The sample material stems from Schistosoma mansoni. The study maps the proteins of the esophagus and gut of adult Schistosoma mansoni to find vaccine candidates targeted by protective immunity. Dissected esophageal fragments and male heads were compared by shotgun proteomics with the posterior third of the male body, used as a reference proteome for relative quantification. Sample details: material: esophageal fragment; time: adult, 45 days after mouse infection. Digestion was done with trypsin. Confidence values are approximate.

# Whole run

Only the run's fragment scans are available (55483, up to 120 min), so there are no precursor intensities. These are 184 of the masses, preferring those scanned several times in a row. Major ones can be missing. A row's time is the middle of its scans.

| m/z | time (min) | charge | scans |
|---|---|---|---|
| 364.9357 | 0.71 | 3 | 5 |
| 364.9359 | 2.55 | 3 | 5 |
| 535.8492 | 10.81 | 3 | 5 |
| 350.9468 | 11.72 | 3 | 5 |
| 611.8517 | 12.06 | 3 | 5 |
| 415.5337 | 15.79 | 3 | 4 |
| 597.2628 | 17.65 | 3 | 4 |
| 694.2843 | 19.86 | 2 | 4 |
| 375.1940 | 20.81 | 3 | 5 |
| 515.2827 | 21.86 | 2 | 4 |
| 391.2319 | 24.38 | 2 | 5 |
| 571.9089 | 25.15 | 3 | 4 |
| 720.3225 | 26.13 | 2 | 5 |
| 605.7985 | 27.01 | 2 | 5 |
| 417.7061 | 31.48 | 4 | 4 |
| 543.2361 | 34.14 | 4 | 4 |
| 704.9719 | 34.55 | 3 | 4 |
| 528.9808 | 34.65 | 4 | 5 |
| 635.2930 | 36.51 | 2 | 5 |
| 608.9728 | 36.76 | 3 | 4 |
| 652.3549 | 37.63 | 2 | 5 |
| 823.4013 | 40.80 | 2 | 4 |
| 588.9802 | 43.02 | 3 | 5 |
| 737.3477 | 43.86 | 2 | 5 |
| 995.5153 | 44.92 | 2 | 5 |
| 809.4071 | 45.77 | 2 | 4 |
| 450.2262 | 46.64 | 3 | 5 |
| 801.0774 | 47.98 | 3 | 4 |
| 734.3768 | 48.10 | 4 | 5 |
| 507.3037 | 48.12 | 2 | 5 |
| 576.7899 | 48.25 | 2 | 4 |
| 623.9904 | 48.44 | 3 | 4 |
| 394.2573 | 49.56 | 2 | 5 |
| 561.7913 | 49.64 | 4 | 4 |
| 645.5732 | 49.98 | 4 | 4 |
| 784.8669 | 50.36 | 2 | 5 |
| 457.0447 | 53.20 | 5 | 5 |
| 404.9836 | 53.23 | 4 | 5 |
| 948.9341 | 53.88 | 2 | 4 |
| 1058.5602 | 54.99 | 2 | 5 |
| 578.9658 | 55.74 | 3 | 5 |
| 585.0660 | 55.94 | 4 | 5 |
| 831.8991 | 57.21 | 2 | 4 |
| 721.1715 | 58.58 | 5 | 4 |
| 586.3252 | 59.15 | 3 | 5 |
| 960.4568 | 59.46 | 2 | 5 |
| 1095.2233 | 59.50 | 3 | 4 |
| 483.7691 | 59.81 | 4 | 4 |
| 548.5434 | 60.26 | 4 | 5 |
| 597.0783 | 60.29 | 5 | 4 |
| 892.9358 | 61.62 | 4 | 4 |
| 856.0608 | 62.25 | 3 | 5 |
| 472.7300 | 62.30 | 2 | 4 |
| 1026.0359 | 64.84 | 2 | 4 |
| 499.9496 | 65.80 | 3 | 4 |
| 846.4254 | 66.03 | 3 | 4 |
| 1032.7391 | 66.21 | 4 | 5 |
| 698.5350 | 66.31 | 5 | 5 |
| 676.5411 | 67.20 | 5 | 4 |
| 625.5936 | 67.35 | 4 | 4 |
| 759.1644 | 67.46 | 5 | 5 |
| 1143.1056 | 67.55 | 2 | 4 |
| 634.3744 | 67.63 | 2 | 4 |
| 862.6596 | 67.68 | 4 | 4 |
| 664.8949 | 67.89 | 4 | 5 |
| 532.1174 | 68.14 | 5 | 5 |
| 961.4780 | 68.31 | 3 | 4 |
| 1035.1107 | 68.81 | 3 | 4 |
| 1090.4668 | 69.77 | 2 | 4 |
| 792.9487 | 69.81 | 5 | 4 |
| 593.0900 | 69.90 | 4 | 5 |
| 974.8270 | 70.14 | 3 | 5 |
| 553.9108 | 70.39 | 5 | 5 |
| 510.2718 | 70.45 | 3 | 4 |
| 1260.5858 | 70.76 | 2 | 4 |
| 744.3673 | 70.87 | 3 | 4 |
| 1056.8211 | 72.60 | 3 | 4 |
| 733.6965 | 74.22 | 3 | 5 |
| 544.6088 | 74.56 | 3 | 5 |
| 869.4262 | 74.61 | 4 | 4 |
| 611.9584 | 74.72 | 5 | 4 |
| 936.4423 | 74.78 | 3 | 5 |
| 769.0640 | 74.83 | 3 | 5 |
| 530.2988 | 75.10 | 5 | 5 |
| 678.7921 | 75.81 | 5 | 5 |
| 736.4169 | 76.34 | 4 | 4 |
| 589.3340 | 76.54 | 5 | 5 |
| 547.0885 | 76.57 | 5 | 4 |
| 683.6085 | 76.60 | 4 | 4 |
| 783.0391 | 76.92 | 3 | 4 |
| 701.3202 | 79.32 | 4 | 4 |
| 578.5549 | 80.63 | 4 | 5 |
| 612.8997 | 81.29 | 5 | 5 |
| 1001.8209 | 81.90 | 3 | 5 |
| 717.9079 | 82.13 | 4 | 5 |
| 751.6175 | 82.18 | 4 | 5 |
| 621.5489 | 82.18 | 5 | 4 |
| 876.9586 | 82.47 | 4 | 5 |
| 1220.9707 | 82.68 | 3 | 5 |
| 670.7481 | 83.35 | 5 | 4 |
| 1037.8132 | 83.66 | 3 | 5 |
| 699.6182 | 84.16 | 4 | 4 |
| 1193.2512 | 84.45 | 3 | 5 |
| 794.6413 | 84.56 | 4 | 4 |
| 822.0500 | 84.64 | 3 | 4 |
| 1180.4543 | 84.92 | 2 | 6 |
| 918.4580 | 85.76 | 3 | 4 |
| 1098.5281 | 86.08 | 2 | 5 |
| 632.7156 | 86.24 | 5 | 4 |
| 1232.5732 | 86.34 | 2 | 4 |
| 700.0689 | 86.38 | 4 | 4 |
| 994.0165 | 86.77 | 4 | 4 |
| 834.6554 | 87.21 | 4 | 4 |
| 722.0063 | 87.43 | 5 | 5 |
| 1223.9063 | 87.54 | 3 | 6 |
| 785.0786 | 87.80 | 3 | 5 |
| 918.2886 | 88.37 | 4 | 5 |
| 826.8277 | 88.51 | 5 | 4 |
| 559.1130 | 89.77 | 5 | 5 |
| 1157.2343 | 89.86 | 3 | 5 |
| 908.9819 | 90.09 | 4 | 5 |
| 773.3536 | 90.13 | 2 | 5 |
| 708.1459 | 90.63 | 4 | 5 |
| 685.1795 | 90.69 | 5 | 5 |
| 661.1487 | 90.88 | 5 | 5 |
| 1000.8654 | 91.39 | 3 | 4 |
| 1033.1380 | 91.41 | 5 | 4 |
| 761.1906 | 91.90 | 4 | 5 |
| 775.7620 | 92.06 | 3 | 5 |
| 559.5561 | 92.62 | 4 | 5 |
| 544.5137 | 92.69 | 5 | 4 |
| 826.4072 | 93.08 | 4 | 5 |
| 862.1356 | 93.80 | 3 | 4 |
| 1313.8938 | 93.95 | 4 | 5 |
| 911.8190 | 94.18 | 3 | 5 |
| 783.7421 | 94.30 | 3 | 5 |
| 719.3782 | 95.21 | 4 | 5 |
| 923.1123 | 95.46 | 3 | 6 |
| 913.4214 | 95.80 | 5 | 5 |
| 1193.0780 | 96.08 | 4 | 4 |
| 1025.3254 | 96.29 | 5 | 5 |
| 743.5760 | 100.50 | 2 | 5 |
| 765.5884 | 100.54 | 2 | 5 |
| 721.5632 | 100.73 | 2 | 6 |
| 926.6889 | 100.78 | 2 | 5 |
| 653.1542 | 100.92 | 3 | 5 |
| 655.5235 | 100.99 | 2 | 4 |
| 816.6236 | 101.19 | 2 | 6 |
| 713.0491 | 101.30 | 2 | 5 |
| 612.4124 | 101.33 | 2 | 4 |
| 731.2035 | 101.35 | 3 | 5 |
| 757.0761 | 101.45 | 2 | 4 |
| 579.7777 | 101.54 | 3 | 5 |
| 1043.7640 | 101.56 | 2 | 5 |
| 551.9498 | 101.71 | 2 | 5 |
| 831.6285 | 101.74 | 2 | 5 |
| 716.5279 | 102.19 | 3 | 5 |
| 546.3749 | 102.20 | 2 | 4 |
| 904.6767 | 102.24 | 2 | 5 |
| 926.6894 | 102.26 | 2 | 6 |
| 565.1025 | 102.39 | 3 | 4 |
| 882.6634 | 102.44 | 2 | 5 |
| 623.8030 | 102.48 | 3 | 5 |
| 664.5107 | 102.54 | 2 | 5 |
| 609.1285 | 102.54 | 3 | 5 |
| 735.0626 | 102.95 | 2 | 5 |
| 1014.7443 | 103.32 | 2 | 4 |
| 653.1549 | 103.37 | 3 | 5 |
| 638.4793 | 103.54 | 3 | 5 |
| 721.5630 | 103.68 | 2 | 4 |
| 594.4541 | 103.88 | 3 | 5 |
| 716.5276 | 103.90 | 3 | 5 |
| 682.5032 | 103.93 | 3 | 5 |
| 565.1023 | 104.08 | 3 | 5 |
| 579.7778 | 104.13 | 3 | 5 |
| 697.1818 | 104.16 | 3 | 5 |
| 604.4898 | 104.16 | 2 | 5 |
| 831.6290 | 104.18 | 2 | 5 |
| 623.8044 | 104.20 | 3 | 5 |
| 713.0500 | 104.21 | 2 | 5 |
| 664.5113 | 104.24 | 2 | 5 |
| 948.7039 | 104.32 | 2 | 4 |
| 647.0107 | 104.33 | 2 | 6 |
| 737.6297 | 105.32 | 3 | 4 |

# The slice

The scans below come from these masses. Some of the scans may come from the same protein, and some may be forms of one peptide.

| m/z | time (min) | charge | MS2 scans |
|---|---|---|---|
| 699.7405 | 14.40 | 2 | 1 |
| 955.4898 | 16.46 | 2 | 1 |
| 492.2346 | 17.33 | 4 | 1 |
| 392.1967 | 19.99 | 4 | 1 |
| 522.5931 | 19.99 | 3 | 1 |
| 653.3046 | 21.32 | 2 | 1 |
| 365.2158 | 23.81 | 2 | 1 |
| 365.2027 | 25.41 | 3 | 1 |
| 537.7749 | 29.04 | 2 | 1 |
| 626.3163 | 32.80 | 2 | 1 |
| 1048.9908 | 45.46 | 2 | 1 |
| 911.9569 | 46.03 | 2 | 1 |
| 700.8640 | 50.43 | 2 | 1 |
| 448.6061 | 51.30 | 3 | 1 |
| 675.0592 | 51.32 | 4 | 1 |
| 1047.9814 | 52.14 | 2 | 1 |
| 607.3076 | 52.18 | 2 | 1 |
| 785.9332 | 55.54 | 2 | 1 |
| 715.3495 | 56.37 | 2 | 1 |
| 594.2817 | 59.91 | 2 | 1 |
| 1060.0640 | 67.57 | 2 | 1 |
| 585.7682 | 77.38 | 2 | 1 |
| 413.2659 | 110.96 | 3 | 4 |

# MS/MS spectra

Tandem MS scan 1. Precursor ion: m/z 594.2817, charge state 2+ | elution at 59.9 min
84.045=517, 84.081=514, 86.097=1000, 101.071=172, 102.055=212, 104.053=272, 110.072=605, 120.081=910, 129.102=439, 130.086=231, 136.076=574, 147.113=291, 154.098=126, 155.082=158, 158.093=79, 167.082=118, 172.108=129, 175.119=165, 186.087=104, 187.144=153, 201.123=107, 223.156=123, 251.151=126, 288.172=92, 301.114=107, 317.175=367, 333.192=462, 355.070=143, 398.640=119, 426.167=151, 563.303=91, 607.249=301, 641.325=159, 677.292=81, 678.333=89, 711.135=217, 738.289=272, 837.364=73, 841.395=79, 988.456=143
Call: QAFYDMVWK
Reliability: high, 99%
Assignments: 120.081 -> immonium F | 136.076 -> immonium Y | 84.045 -> immonium Q-NH3 | 84.081 -> immonium K-NH3 | 333.192 -> y2 | 129.102 -> y1-H2O | 607.249 -> b5-H2O | 147.113 -> y1 | 104.053 -> immonium M | 738.289 -> b6-H2O | 130.086 -> y1-NH3 | 101.071 -> a1 | 426.167 -> FYD internal | 988.456 -> y7 | 172.108 -> a2 | 563.303 -> y4 | 678.333 -> y5 | 841.395 -> y6 | 837.364 -> b7-H2O

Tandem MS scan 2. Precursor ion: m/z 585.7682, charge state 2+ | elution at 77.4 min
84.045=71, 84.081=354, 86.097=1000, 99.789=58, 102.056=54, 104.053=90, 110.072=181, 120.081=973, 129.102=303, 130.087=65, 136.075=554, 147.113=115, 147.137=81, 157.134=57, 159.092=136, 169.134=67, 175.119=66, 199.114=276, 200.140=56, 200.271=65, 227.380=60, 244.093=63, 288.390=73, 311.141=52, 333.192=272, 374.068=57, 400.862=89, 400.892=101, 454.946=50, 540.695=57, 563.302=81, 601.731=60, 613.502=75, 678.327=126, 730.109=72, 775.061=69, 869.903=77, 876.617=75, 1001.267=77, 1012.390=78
Compared with scan 1, the neutral mass is about 17.03 Da lighter. Shared peaks include scan 1's y1, y2, y4 and y5.
Call: (pyro)-QAFYDMVWK
Reliability: high, 98%
Assignments: 120.081 -> immonium F | 136.075 -> immonium Y | 84.081 -> immonium K-NH3 | 129.102 -> y1-H2O | 333.192 -> y2 | 159.092 -> immonium W | 678.327 -> y5 | 147.113 -> y1 | 104.053 -> immonium M | 563.302 -> y4 | 84.045 -> a1 | 130.087 -> y1-NH3

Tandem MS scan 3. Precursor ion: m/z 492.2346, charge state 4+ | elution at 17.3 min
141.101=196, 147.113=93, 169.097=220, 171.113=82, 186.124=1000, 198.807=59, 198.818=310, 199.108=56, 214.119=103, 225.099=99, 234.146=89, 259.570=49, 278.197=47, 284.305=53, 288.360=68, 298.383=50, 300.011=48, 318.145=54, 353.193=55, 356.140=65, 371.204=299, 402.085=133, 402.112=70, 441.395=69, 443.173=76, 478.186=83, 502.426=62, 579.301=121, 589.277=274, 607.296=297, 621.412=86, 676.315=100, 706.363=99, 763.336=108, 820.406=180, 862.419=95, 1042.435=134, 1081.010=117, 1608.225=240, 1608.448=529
Call: NVSERPHPTGQSSSMHSK
Reliability: fairly high, 90%
Assignments: 186.124 -> a2 | 371.204 -> y3 | 589.277 -> y5 | 820.406 -> b7 | 763.336 -> y7 | 214.119 -> b2 | 676.315 -> y6 | 147.113 -> y1 | 234.146 -> y2 | 443.173 -> SSMH internal | 356.140 -> SMH internal | 353.193 -> y3-H2O

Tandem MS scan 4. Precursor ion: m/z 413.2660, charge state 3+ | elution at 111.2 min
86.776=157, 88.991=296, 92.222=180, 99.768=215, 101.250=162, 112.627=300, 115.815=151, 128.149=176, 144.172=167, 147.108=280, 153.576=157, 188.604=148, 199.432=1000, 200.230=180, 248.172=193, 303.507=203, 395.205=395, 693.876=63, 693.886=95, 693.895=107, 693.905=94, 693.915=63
Call: not identified

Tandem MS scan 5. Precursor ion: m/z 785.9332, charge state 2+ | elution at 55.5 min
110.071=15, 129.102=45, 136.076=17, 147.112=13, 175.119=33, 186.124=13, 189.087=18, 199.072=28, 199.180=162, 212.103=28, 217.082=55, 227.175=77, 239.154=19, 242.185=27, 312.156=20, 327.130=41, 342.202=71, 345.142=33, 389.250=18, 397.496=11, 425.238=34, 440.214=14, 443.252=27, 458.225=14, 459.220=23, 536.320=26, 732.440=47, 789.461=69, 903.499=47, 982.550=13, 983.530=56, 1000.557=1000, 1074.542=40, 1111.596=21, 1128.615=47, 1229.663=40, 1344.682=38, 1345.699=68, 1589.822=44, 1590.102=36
Call: LIDTQPNGPVFTLR
Reliability: high, 99%
Assignments: 1000.557 -> y9 | 199.180 -> a2 | 227.175 -> b2 | 342.202 -> b3 | 789.461 -> y7 | 983.530 -> y9-NH3 | 217.082 -> DT internal | 732.440 -> y6 | 1128.615 -> y10 | 903.499 -> y8 | 327.130 -> DTQ-H2O internal | 1229.663 -> y11 | 1344.682 -> y12 | 425.238 -> b4-H2O | 175.119 -> y1 | 345.142 -> DTQ internal | 199.072 -> DT-H2O internal | 212.103 -> PN internal | 443.252 -> b4 | 536.320 -> y4 | 1111.596 -> y10-NH3 | 389.250 -> y3 | 189.087 -> DT-CO internal | 458.225 -> IDTQ internal | 982.550 -> y9-H2O

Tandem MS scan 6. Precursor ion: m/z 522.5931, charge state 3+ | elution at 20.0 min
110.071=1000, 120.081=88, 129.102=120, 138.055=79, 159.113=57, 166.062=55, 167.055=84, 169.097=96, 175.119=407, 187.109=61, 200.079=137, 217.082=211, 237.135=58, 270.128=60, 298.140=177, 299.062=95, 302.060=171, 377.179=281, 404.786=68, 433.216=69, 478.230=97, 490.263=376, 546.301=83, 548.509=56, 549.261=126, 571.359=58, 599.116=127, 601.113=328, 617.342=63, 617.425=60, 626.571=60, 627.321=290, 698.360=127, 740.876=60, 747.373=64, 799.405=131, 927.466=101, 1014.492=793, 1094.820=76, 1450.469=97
Call: VSEVHSQTAHLSDR
Reliability: high, 99%
Assignments: 110.071 -> immonium H | 1014.492 -> y9 | 175.119 -> y1 | 490.263 -> y4 | 627.321 -> y5 | 377.179 -> y3 | 217.082 -> SE internal | 298.140 -> b3-H2O | 799.405 -> y7 | 698.360 -> y6 | 927.466 -> y8 | 169.097 -> b2-H2O | 187.109 -> b2 | 237.135 -> VH internal | 159.113 -> a2

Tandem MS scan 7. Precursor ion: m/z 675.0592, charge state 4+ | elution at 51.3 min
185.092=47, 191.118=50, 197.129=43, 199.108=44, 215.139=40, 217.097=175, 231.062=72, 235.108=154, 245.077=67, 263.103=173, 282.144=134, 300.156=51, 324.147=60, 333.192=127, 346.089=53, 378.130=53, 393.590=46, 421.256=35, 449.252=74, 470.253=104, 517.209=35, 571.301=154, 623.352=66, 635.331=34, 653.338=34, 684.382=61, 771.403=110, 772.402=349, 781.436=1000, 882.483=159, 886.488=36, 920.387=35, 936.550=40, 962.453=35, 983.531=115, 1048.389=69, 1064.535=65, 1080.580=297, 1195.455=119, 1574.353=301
Call: FDDDADC(cam)KVEFSTSPTTPLTHWK
Reliability: high, 99%
Assignments: 781.436 -> y6 | 1080.580 -> y9 | 263.103 -> b2 | 882.483 -> y7 | 571.301 -> y4 | 235.108 -> a2 | 282.144 -> PTT-H2O internal | 333.192 -> y2 | 1195.455 -> b10 | 983.531 -> y8 | 470.253 -> y3 | 449.252 -> PLTH internal | 231.062 -> DD internal | 684.382 -> y5 | 324.147 -> HW internal | 346.089 -> DDD internal | 378.130 -> b3 | 300.156 -> PTT internal | 185.092 -> SP internal | 199.108 -> PT internal | 197.129 -> LT-H2O internal | 215.139 -> LT internal | 635.331 -> PLTHW internal

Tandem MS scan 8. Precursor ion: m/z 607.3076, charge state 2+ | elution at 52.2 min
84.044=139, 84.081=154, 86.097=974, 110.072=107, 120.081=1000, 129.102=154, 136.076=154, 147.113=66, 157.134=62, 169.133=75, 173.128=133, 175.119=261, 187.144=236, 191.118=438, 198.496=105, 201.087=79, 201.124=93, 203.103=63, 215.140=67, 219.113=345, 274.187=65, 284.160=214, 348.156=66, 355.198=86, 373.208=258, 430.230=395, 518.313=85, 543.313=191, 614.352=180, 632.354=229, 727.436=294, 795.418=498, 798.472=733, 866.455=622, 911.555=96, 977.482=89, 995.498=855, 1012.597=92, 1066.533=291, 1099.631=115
Call: FAEAYNMLVR
Reliability: high, 99%
Assignments: 120.081 -> immonium F | 86.097 -> immonium L/I | 995.498 -> y8 | 866.455 -> y7 | 795.418 -> y6 | 191.118 -> a2 | 219.113 -> b2 | 1066.533 -> y9 | 175.119 -> y1 | 632.354 -> y5 | 136.076 -> immonium Y | 84.044 -> immonium E-H2O | 977.482 -> y8-H2O | 518.313 -> y4 | 201.087 -> AE internal | 348.156 -> b3 | 274.187 -> y2

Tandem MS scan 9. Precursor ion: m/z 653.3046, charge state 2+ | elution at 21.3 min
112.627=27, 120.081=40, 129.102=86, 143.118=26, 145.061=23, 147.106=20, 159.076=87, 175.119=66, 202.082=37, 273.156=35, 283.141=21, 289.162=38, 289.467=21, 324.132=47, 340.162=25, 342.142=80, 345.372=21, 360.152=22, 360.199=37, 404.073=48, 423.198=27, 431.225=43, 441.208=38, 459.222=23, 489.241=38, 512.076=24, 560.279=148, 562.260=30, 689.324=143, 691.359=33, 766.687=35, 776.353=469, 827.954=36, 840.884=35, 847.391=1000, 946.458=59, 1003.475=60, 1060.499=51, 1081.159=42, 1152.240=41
Call: TGSGGVASEAEANR
Reliability: high, 99%
Assignments: 847.391 -> y8 | 776.353 -> y7 | 560.279 -> y5 | 689.324 -> y6 | 159.076 -> b2 | 342.142 -> b5-H2O | 175.119 -> y1 | 1003.475 -> y10 | 946.458 -> y9 | 1060.499 -> y11 | 431.225 -> a6 | 489.241 -> y4 | 441.208 -> b6-H2O | 289.162 -> y2 | 360.199 -> y3 | 202.082 -> GSG internal | 459.222 -> b6 | 145.061 -> GS internal | 360.152 -> b5

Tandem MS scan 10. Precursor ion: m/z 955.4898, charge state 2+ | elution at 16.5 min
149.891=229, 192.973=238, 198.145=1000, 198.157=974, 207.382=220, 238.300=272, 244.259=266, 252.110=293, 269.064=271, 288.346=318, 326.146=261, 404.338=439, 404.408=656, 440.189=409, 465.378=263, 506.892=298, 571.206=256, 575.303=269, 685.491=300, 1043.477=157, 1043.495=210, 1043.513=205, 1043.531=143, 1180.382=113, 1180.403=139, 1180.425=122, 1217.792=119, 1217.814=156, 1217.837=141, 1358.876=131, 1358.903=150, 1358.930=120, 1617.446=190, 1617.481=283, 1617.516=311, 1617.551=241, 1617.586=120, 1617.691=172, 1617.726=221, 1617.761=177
Call: TSHNIVSKPNKENNAEK
Reliability: low, 60%
Other candidates: anything else (low, 40%)
Assignments: 440.189 -> b4 | 326.146 -> b3 | 1043.513 -> y9

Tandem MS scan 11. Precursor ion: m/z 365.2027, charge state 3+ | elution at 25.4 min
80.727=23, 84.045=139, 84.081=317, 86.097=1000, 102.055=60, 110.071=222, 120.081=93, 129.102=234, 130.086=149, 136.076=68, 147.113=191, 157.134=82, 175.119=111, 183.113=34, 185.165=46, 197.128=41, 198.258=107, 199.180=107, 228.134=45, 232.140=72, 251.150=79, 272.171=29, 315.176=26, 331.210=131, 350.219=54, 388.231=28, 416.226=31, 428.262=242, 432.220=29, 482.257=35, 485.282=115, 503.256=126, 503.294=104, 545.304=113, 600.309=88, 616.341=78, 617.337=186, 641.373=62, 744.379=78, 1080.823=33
Call: ASRLRGDYR
Reliability: low, 45%
Other candidates: anything else (low, 55%)
Assignments: 86.097 -> immonium L/I | 428.262 -> b4 | 503.256 -> y8-NH3 2+ | 175.119 -> y1 | 136.076 -> immonium Y | 641.373 -> b6 | 315.176 -> b3

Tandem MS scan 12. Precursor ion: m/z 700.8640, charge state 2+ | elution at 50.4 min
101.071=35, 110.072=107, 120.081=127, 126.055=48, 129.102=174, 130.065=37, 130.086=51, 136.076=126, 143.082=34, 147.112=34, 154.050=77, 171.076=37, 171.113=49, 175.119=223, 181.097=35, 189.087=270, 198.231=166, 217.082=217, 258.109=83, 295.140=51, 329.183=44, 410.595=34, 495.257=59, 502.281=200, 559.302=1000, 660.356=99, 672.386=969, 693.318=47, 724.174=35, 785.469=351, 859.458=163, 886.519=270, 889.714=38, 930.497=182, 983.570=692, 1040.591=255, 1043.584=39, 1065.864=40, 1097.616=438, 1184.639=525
Call: SESGGPTLLGPMVR
Reliability: high, 99%
Assignments: 559.302 -> y5 | 672.386 -> y6 | 983.570 -> y9 | 1184.639 -> y12 | 1097.616 -> y11 | 785.469 -> y7 | 189.087 -> a2 | 886.519 -> y8 | 1040.591 -> y10 | 175.119 -> y1 | 217.082 -> b2 | 502.281 -> y4 | 171.113 -> LG internal

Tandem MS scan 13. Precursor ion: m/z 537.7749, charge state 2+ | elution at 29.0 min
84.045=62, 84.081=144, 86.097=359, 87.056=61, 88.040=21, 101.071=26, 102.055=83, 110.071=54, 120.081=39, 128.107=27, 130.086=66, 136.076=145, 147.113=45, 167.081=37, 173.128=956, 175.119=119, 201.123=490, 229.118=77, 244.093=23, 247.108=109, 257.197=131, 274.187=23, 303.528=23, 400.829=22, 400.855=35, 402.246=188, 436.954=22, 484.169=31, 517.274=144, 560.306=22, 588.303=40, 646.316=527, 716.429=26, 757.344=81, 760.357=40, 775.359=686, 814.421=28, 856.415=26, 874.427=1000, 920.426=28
Call: SIVEEDQVR
Reliability: high, 99%
Assignments: 874.427 -> y7 | 173.128 -> a2 | 775.359 -> y6 | 646.316 -> y5 | 201.123 -> b2 | 86.097 -> immonium L/I | 402.246 -> y3 | 517.274 -> y4 | 175.119 -> y1 | 102.055 -> immonium E | 757.344 -> y6-H2O | 229.118 -> VE internal | 84.045 -> immonium E-H2O | 101.071 -> immonium Q | 856.415 -> y7-H2O | 244.093 -> DQ internal | 274.187 -> y2 | 88.040 -> immonium D

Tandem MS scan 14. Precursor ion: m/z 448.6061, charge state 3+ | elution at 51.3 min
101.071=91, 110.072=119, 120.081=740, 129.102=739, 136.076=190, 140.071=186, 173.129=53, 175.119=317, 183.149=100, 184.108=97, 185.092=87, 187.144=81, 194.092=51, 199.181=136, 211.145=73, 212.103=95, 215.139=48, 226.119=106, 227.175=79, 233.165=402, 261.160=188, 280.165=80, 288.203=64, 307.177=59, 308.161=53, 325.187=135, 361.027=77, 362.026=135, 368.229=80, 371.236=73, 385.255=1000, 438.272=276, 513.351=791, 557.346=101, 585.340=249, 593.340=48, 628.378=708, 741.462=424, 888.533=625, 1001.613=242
Call: QTLLFLDKPIR
Reliability: high, 99%
Assignments: 385.255 -> y3 | 513.351 -> y4 | 120.081 -> immonium F | 628.378 -> y5 | 888.533 -> y7 | 741.462 -> y6 | 233.165 -> LF-CO internal | 175.119 -> y1 | 438.272 -> b4-H2O | 1001.613 -> y8 | 261.160 -> LF internal | 199.181 -> LL-CO internal | 325.187 -> b3-H2O | 183.149 -> PI-CO internal | 212.103 -> b2-H2O | 101.071 -> a1 | 187.144 -> TL-CO internal | 368.229 -> y3-NH3 | 227.175 -> LL internal | 211.145 -> PI internal | 371.236 -> y6 2+ | 288.203 -> y2 | 215.139 -> TL internal

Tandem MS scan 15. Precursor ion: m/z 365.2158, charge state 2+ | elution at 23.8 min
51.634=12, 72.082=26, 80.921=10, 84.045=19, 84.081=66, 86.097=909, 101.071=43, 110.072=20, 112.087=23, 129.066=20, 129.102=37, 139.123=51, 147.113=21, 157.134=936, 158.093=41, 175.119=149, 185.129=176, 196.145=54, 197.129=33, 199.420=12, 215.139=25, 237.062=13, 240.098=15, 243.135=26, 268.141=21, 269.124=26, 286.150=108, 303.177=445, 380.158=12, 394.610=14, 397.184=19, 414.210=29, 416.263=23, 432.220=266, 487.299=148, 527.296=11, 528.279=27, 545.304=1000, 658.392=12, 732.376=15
Call: ALIEAGR
Reliability: high, 99%
Assignments: 545.304 -> y5 | 157.134 -> a2 | 86.097 -> immonium L/I | 303.177 -> y3 | 432.220 -> y4 | 185.129 -> b2 | 175.119 -> y1 | 286.150 -> y3-NH3 | 101.071 -> AG-CO internal | 158.093 -> y1-NH3 | 414.210 -> y4-H2O | 528.279 -> y5-NH3 | 243.135 -> IE internal | 215.139 -> IE-CO internal | 112.087 -> immonium R-NH3 | 129.066 -> AG internal | 84.045 -> immonium E-H2O | 658.392 -> y6 | 527.296 -> y5-H2O

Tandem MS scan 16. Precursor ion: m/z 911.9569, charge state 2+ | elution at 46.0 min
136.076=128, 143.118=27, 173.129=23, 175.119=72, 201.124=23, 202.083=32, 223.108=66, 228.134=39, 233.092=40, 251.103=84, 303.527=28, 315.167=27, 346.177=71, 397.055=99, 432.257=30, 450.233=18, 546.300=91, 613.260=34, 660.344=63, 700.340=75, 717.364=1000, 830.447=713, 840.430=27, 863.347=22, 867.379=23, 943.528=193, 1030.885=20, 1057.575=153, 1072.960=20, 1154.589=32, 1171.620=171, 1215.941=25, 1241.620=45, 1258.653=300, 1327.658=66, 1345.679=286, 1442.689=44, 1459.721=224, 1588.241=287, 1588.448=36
Call: YSLNSSNNLIGNNSGIR
Reliability: high, 99%
Assignments: 717.364 -> y7 | 830.447 -> y8 | 1258.653 -> y12 | 1345.679 -> y13 | 1459.721 -> y14 | 943.528 -> y9 | 1171.620 -> y11 | 1057.575 -> y10 | 136.076 -> immonium Y | 546.300 -> y5 | 251.103 -> b2 | 700.340 -> y7-NH3 | 175.119 -> y1 | 346.177 -> b3-H2O | 223.108 -> a2 | 1327.658 -> y13-H2O | 660.344 -> y6 | 1241.620 -> y12-NH3 | 1442.689 -> y14-NH3 | 233.092 -> b2-H2O | 228.134 -> LN internal | 202.083 -> NS internal | 1154.589 -> y11-NH3 | 432.257 -> y4 | 315.167 -> SLN internal | 173.129 -> SL-CO internal | 201.124 -> SL internal | 863.347 -> b8-NH3

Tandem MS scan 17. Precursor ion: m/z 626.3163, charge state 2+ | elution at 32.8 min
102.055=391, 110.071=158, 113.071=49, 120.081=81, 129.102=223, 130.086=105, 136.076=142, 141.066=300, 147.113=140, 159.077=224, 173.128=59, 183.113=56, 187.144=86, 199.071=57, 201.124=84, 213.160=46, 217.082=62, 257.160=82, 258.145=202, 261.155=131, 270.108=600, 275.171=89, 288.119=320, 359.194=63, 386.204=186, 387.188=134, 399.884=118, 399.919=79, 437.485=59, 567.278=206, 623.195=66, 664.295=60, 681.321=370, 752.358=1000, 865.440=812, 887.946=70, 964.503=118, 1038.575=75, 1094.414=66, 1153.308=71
Call: ASEVLANYEQK
Reliability: high, 99%
Assignments: 752.358 -> y6 | 865.440 -> y7 | 270.108 -> b3-H2O | 102.055 -> immonium E | 681.321 -> y5 | 288.119 -> b3 | 141.066 -> b2-H2O | 159.077 -> b2 | 129.102 -> y1-H2O | 567.278 -> y4 | 258.145 -> y2-NH3 | 386.204 -> y3-H2O | 136.076 -> immonium Y | 147.113 -> y1 | 387.188 -> b4 | 964.503 -> y8 | 130.086 -> y1-NH3 | 275.171 -> y2 | 257.160 -> y2-H2O | 359.194 -> a4 | 217.082 -> SE internal | 664.295 -> y5-NH3 | 199.071 -> SE-H2O internal | 213.160 -> VL internal

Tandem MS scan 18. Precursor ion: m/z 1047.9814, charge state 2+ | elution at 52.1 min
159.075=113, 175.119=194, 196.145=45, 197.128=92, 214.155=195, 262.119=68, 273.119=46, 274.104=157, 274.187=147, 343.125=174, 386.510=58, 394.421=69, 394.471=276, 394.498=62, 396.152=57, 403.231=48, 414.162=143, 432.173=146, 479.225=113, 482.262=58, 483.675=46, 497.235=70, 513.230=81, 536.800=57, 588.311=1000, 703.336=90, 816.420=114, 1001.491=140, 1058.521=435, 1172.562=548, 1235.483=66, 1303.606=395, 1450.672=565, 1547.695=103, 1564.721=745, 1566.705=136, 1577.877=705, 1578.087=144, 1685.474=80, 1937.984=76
Call: SASDAVNFMNGGQIDGQEVR
Reliability: high, 98%
Assignments: 588.311 -> y5 | 1564.721 -> y14 | 1450.672 -> y13 | 1172.562 -> y11 | 1058.521 -> y10 | 1303.606 -> y12 | 175.119 -> y1 | 343.125 -> b4-H2O | 274.104 -> ASD internal | 274.187 -> y2 | 432.173 -> b5 | 414.162 -> b5-H2O | 1001.491 -> y9 | 816.420 -> y7 | 159.075 -> b2 | 1547.695 -> y14-NH3 | 703.336 -> y6 | 513.230 -> b6-H2O | 262.119 -> NF internal | 403.231 -> y3

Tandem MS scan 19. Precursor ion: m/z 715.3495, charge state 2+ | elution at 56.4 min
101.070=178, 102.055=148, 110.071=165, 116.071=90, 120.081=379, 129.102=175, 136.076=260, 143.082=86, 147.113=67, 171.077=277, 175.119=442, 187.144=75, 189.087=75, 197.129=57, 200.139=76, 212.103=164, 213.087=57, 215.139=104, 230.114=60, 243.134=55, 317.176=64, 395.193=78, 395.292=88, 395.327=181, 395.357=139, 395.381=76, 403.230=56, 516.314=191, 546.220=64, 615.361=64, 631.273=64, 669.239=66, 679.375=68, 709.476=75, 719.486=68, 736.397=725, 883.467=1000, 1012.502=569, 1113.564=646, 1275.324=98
Call: STQTEFGYLLDR
Reliability: high, 99%
Assignments: 883.467 -> y7 | 736.397 -> y6 | 1113.564 -> y9 | 1012.502 -> y8 | 175.119 -> y1 | 120.081 -> immonium F | 171.077 -> b2-H2O | 136.076 -> immonium Y | 516.314 -> y4 | 101.070 -> immonium Q | 212.103 -> TQ-H2O internal | 102.055 -> immonium E | 189.087 -> b2 | 679.375 -> y5 | 230.114 -> TQ internal | 403.230 -> y3

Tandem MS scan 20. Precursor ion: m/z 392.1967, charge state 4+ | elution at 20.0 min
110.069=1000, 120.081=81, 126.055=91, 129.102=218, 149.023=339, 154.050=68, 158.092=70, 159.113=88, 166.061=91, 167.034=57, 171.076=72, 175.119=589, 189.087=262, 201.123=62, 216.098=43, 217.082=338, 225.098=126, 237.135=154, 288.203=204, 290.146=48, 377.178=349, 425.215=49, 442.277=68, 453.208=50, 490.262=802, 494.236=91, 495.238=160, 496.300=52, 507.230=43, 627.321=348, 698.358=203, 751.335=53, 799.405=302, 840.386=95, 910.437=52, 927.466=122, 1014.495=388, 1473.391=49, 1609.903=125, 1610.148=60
The same neutral mass as scan 6, at another charge and at about the same time. Recurring here: scan 6's y1, y3, y4, y5, y6, y7, y8 and y9.
Call: VSEVHSQTAHLSDR
Reliability: high, 99%
Assignments: 110.069 -> immonium H | 490.262 -> y4 | 175.119 -> y1 | 1014.495 -> y9 | 377.178 -> y3 | 627.321 -> y5 | 217.082 -> SE internal | 799.405 -> y7 | 189.087 -> SE-CO internal | 698.358 -> y6 | 237.135 -> VH internal | 225.098 -> HS internal | 927.466 -> y8 | 159.113 -> a2 | 158.092 -> y1-NH3 | 201.123 -> LS internal | 910.437 -> y8-NH3 | 453.208 -> SEVH internal | 290.146 -> y2 | 216.098 -> SQ internal

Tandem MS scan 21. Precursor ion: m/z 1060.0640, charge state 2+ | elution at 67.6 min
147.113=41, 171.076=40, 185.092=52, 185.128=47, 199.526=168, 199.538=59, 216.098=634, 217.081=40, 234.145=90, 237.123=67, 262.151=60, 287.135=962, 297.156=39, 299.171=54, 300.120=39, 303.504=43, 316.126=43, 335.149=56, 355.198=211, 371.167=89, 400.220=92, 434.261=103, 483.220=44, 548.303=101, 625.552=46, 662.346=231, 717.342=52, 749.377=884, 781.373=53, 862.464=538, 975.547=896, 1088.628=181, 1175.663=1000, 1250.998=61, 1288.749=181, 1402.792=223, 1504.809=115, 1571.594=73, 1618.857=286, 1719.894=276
Call: TNALTDTNLSILLSNNSLSK
Reliability: high, 99%
Assignments: 1175.663 -> y11 | 287.135 -> b3 | 975.547 -> y9 | 749.377 -> y7 | 216.098 -> b2 | 862.464 -> y8 | 1618.857 -> y15 | 662.346 -> y6 | 1402.792 -> y13 | 1288.749 -> y12 | 1088.628 -> y10 | 434.261 -> y4 | 548.303 -> y5 | 400.220 -> b4 | 234.145 -> y2 | 299.171 -> NAL internal | 717.342 -> b7 | 185.128 -> AL internal | 316.126 -> SNN internal | 147.113 -> y1 | 217.081 -> TD internal

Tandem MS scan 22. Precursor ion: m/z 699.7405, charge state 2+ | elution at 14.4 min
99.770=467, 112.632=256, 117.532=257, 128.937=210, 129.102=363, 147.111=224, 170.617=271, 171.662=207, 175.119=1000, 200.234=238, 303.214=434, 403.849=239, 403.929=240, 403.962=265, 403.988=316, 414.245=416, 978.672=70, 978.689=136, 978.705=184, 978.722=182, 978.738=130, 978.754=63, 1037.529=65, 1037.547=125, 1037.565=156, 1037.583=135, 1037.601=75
Call: none found

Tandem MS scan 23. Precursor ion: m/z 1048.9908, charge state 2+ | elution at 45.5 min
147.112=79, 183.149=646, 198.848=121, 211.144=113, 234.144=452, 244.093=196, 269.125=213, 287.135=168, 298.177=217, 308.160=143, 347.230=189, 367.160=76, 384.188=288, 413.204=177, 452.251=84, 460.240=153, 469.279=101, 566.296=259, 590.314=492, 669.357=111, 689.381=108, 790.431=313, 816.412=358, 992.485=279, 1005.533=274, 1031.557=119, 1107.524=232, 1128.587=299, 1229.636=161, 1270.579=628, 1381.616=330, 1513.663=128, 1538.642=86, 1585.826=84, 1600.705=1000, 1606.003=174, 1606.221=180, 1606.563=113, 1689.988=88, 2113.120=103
Call: ATNPISDQYDSDTVNEISK
Reliability: fairly high, 90%
Assignments: 1600.705 -> y14 | 183.149 -> PI-CO internal | 1270.579 -> y11 | 590.314 -> y5 | 234.144 -> y2 | 1381.616 -> y12-NH3 | 790.431 -> y7 | 384.188 -> b4 | 992.485 -> y9 | 566.296 -> b6-H2O | 1107.524 -> y10 | 298.177 -> PIS internal | 269.125 -> b3-H2O | 244.093 -> DQ internal | 347.230 -> y3 | 413.204 -> PISD internal | 287.135 -> b3 | 1513.663 -> y13 | 211.144 -> PI internal | 689.381 -> y6 | 147.112 -> y1 | 367.160 -> b4-NH3

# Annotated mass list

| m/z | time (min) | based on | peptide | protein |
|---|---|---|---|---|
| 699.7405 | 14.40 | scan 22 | unknown | - |
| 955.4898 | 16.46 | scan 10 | TSHNIVSKPNKENNAEK (uncertain) | Putative ribonucleic acid binding protein S1 (G4VJB4), if the peptide is right |
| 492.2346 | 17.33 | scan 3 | NVSERPHPTGQSSSMHSK | Putative ribonucleic acid binding protein S1 (G4VJB4) |
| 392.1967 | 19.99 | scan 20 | VSEVHSQTAHLSDR | Putative ribonucleic acid binding protein S1 (G4VJB4) |
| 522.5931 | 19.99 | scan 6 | VSEVHSQTAHLSDR | Putative ribonucleic acid binding protein S1 (G4VJB4) |
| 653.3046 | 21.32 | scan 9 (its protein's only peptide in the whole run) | TGSGGVASEAEANR | Matrin-type domain-containing protein (A0A3Q0KHW9) (rests on one peptide) |
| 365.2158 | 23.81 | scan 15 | ALIEAGR | Midasin (A0A5K4FCW8) |
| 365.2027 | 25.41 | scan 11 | ASRLRGDYR (only a guess) | Midasin (A0A5K4FCW8), if the peptide is right |
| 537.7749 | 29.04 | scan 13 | SIVEEDQVR | VHS-domain-containing protein (A0A5K4FER3) |
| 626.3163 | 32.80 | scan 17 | ASEVLANYEQK | VHS-domain-containing protein (A0A5K4FER3) |
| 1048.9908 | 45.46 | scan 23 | ATNPISDQYDSDTVNEISK | VHS-domain-containing protein (A0A5K4FER3) |
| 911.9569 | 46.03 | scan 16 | YSLNSSNNLIGNNSGIR | VHS-domain-containing protein (A0A5K4FER3) |
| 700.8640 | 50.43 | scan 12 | SESGGPTLLGPMVR | Sel-1-like protein, sel-1l (A0A5K4EMA1) |
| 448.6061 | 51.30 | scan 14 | QTLLFLDKPIR | type I protein arginine methyltransferase (A0A5K4FBJ5) |
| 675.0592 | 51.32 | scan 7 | FDDDADC(cam)KVEFSTSPTTPLTHWK | type I protein arginine methyltransferase (A0A5K4FBJ5) |
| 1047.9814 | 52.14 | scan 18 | SASDAVNFMNGGQIDGQEVR | Putative ribonucleic acid binding protein S1 (G4VJB4) |
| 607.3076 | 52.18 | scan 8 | FAEAYNMLVR | VHS-domain-containing protein (A0A5K4FER3) |
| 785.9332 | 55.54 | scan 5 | LIDTQPNGPVFTLR | VHS-domain-containing protein (A0A5K4FER3) |
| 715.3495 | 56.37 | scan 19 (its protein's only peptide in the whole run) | STQTEFGYLLDR | Calponin-homology (CH) domain-containing protein (A0A3Q0KLK5) (rests on one peptide) |
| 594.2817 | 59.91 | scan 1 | QAFYDMVWK | type I protein arginine methyltransferase (A0A5K4FBJ5) |
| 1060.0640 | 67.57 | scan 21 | TNALTDTNLSILLSNNSLSK | VHS-domain-containing protein (A0A5K4FER3) |
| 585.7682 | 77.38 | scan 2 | (pyro)-QAFYDMVWK | type I protein arginine methyltransferase (A0A5K4FBJ5) |
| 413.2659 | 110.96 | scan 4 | unknown | - |

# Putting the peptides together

- Scans 1, 2, 7 and 14: 3 peptides of type I protein arginine methyltransferase (A0A5K4FBJ5). These scans cover residues 90-98 and 474-507 of its 553 residues.
- Scans 3, 6, 18 and 20: 3 peptides of Putative ribonucleic acid binding protein S1 (G4VJB4). These scans cover residues 105-122 and 290-323 of its 527 residues. Scan 10 may belong here too.
- Scans 5, 8, 13, 16, 17, 21 and 23: 7 peptides of VHS-domain-containing protein (A0A5K4FER3). These scans cover residues 11-43, 127-136, 199-207, 287-297, 398-414 and 498-517 of its 711 residues.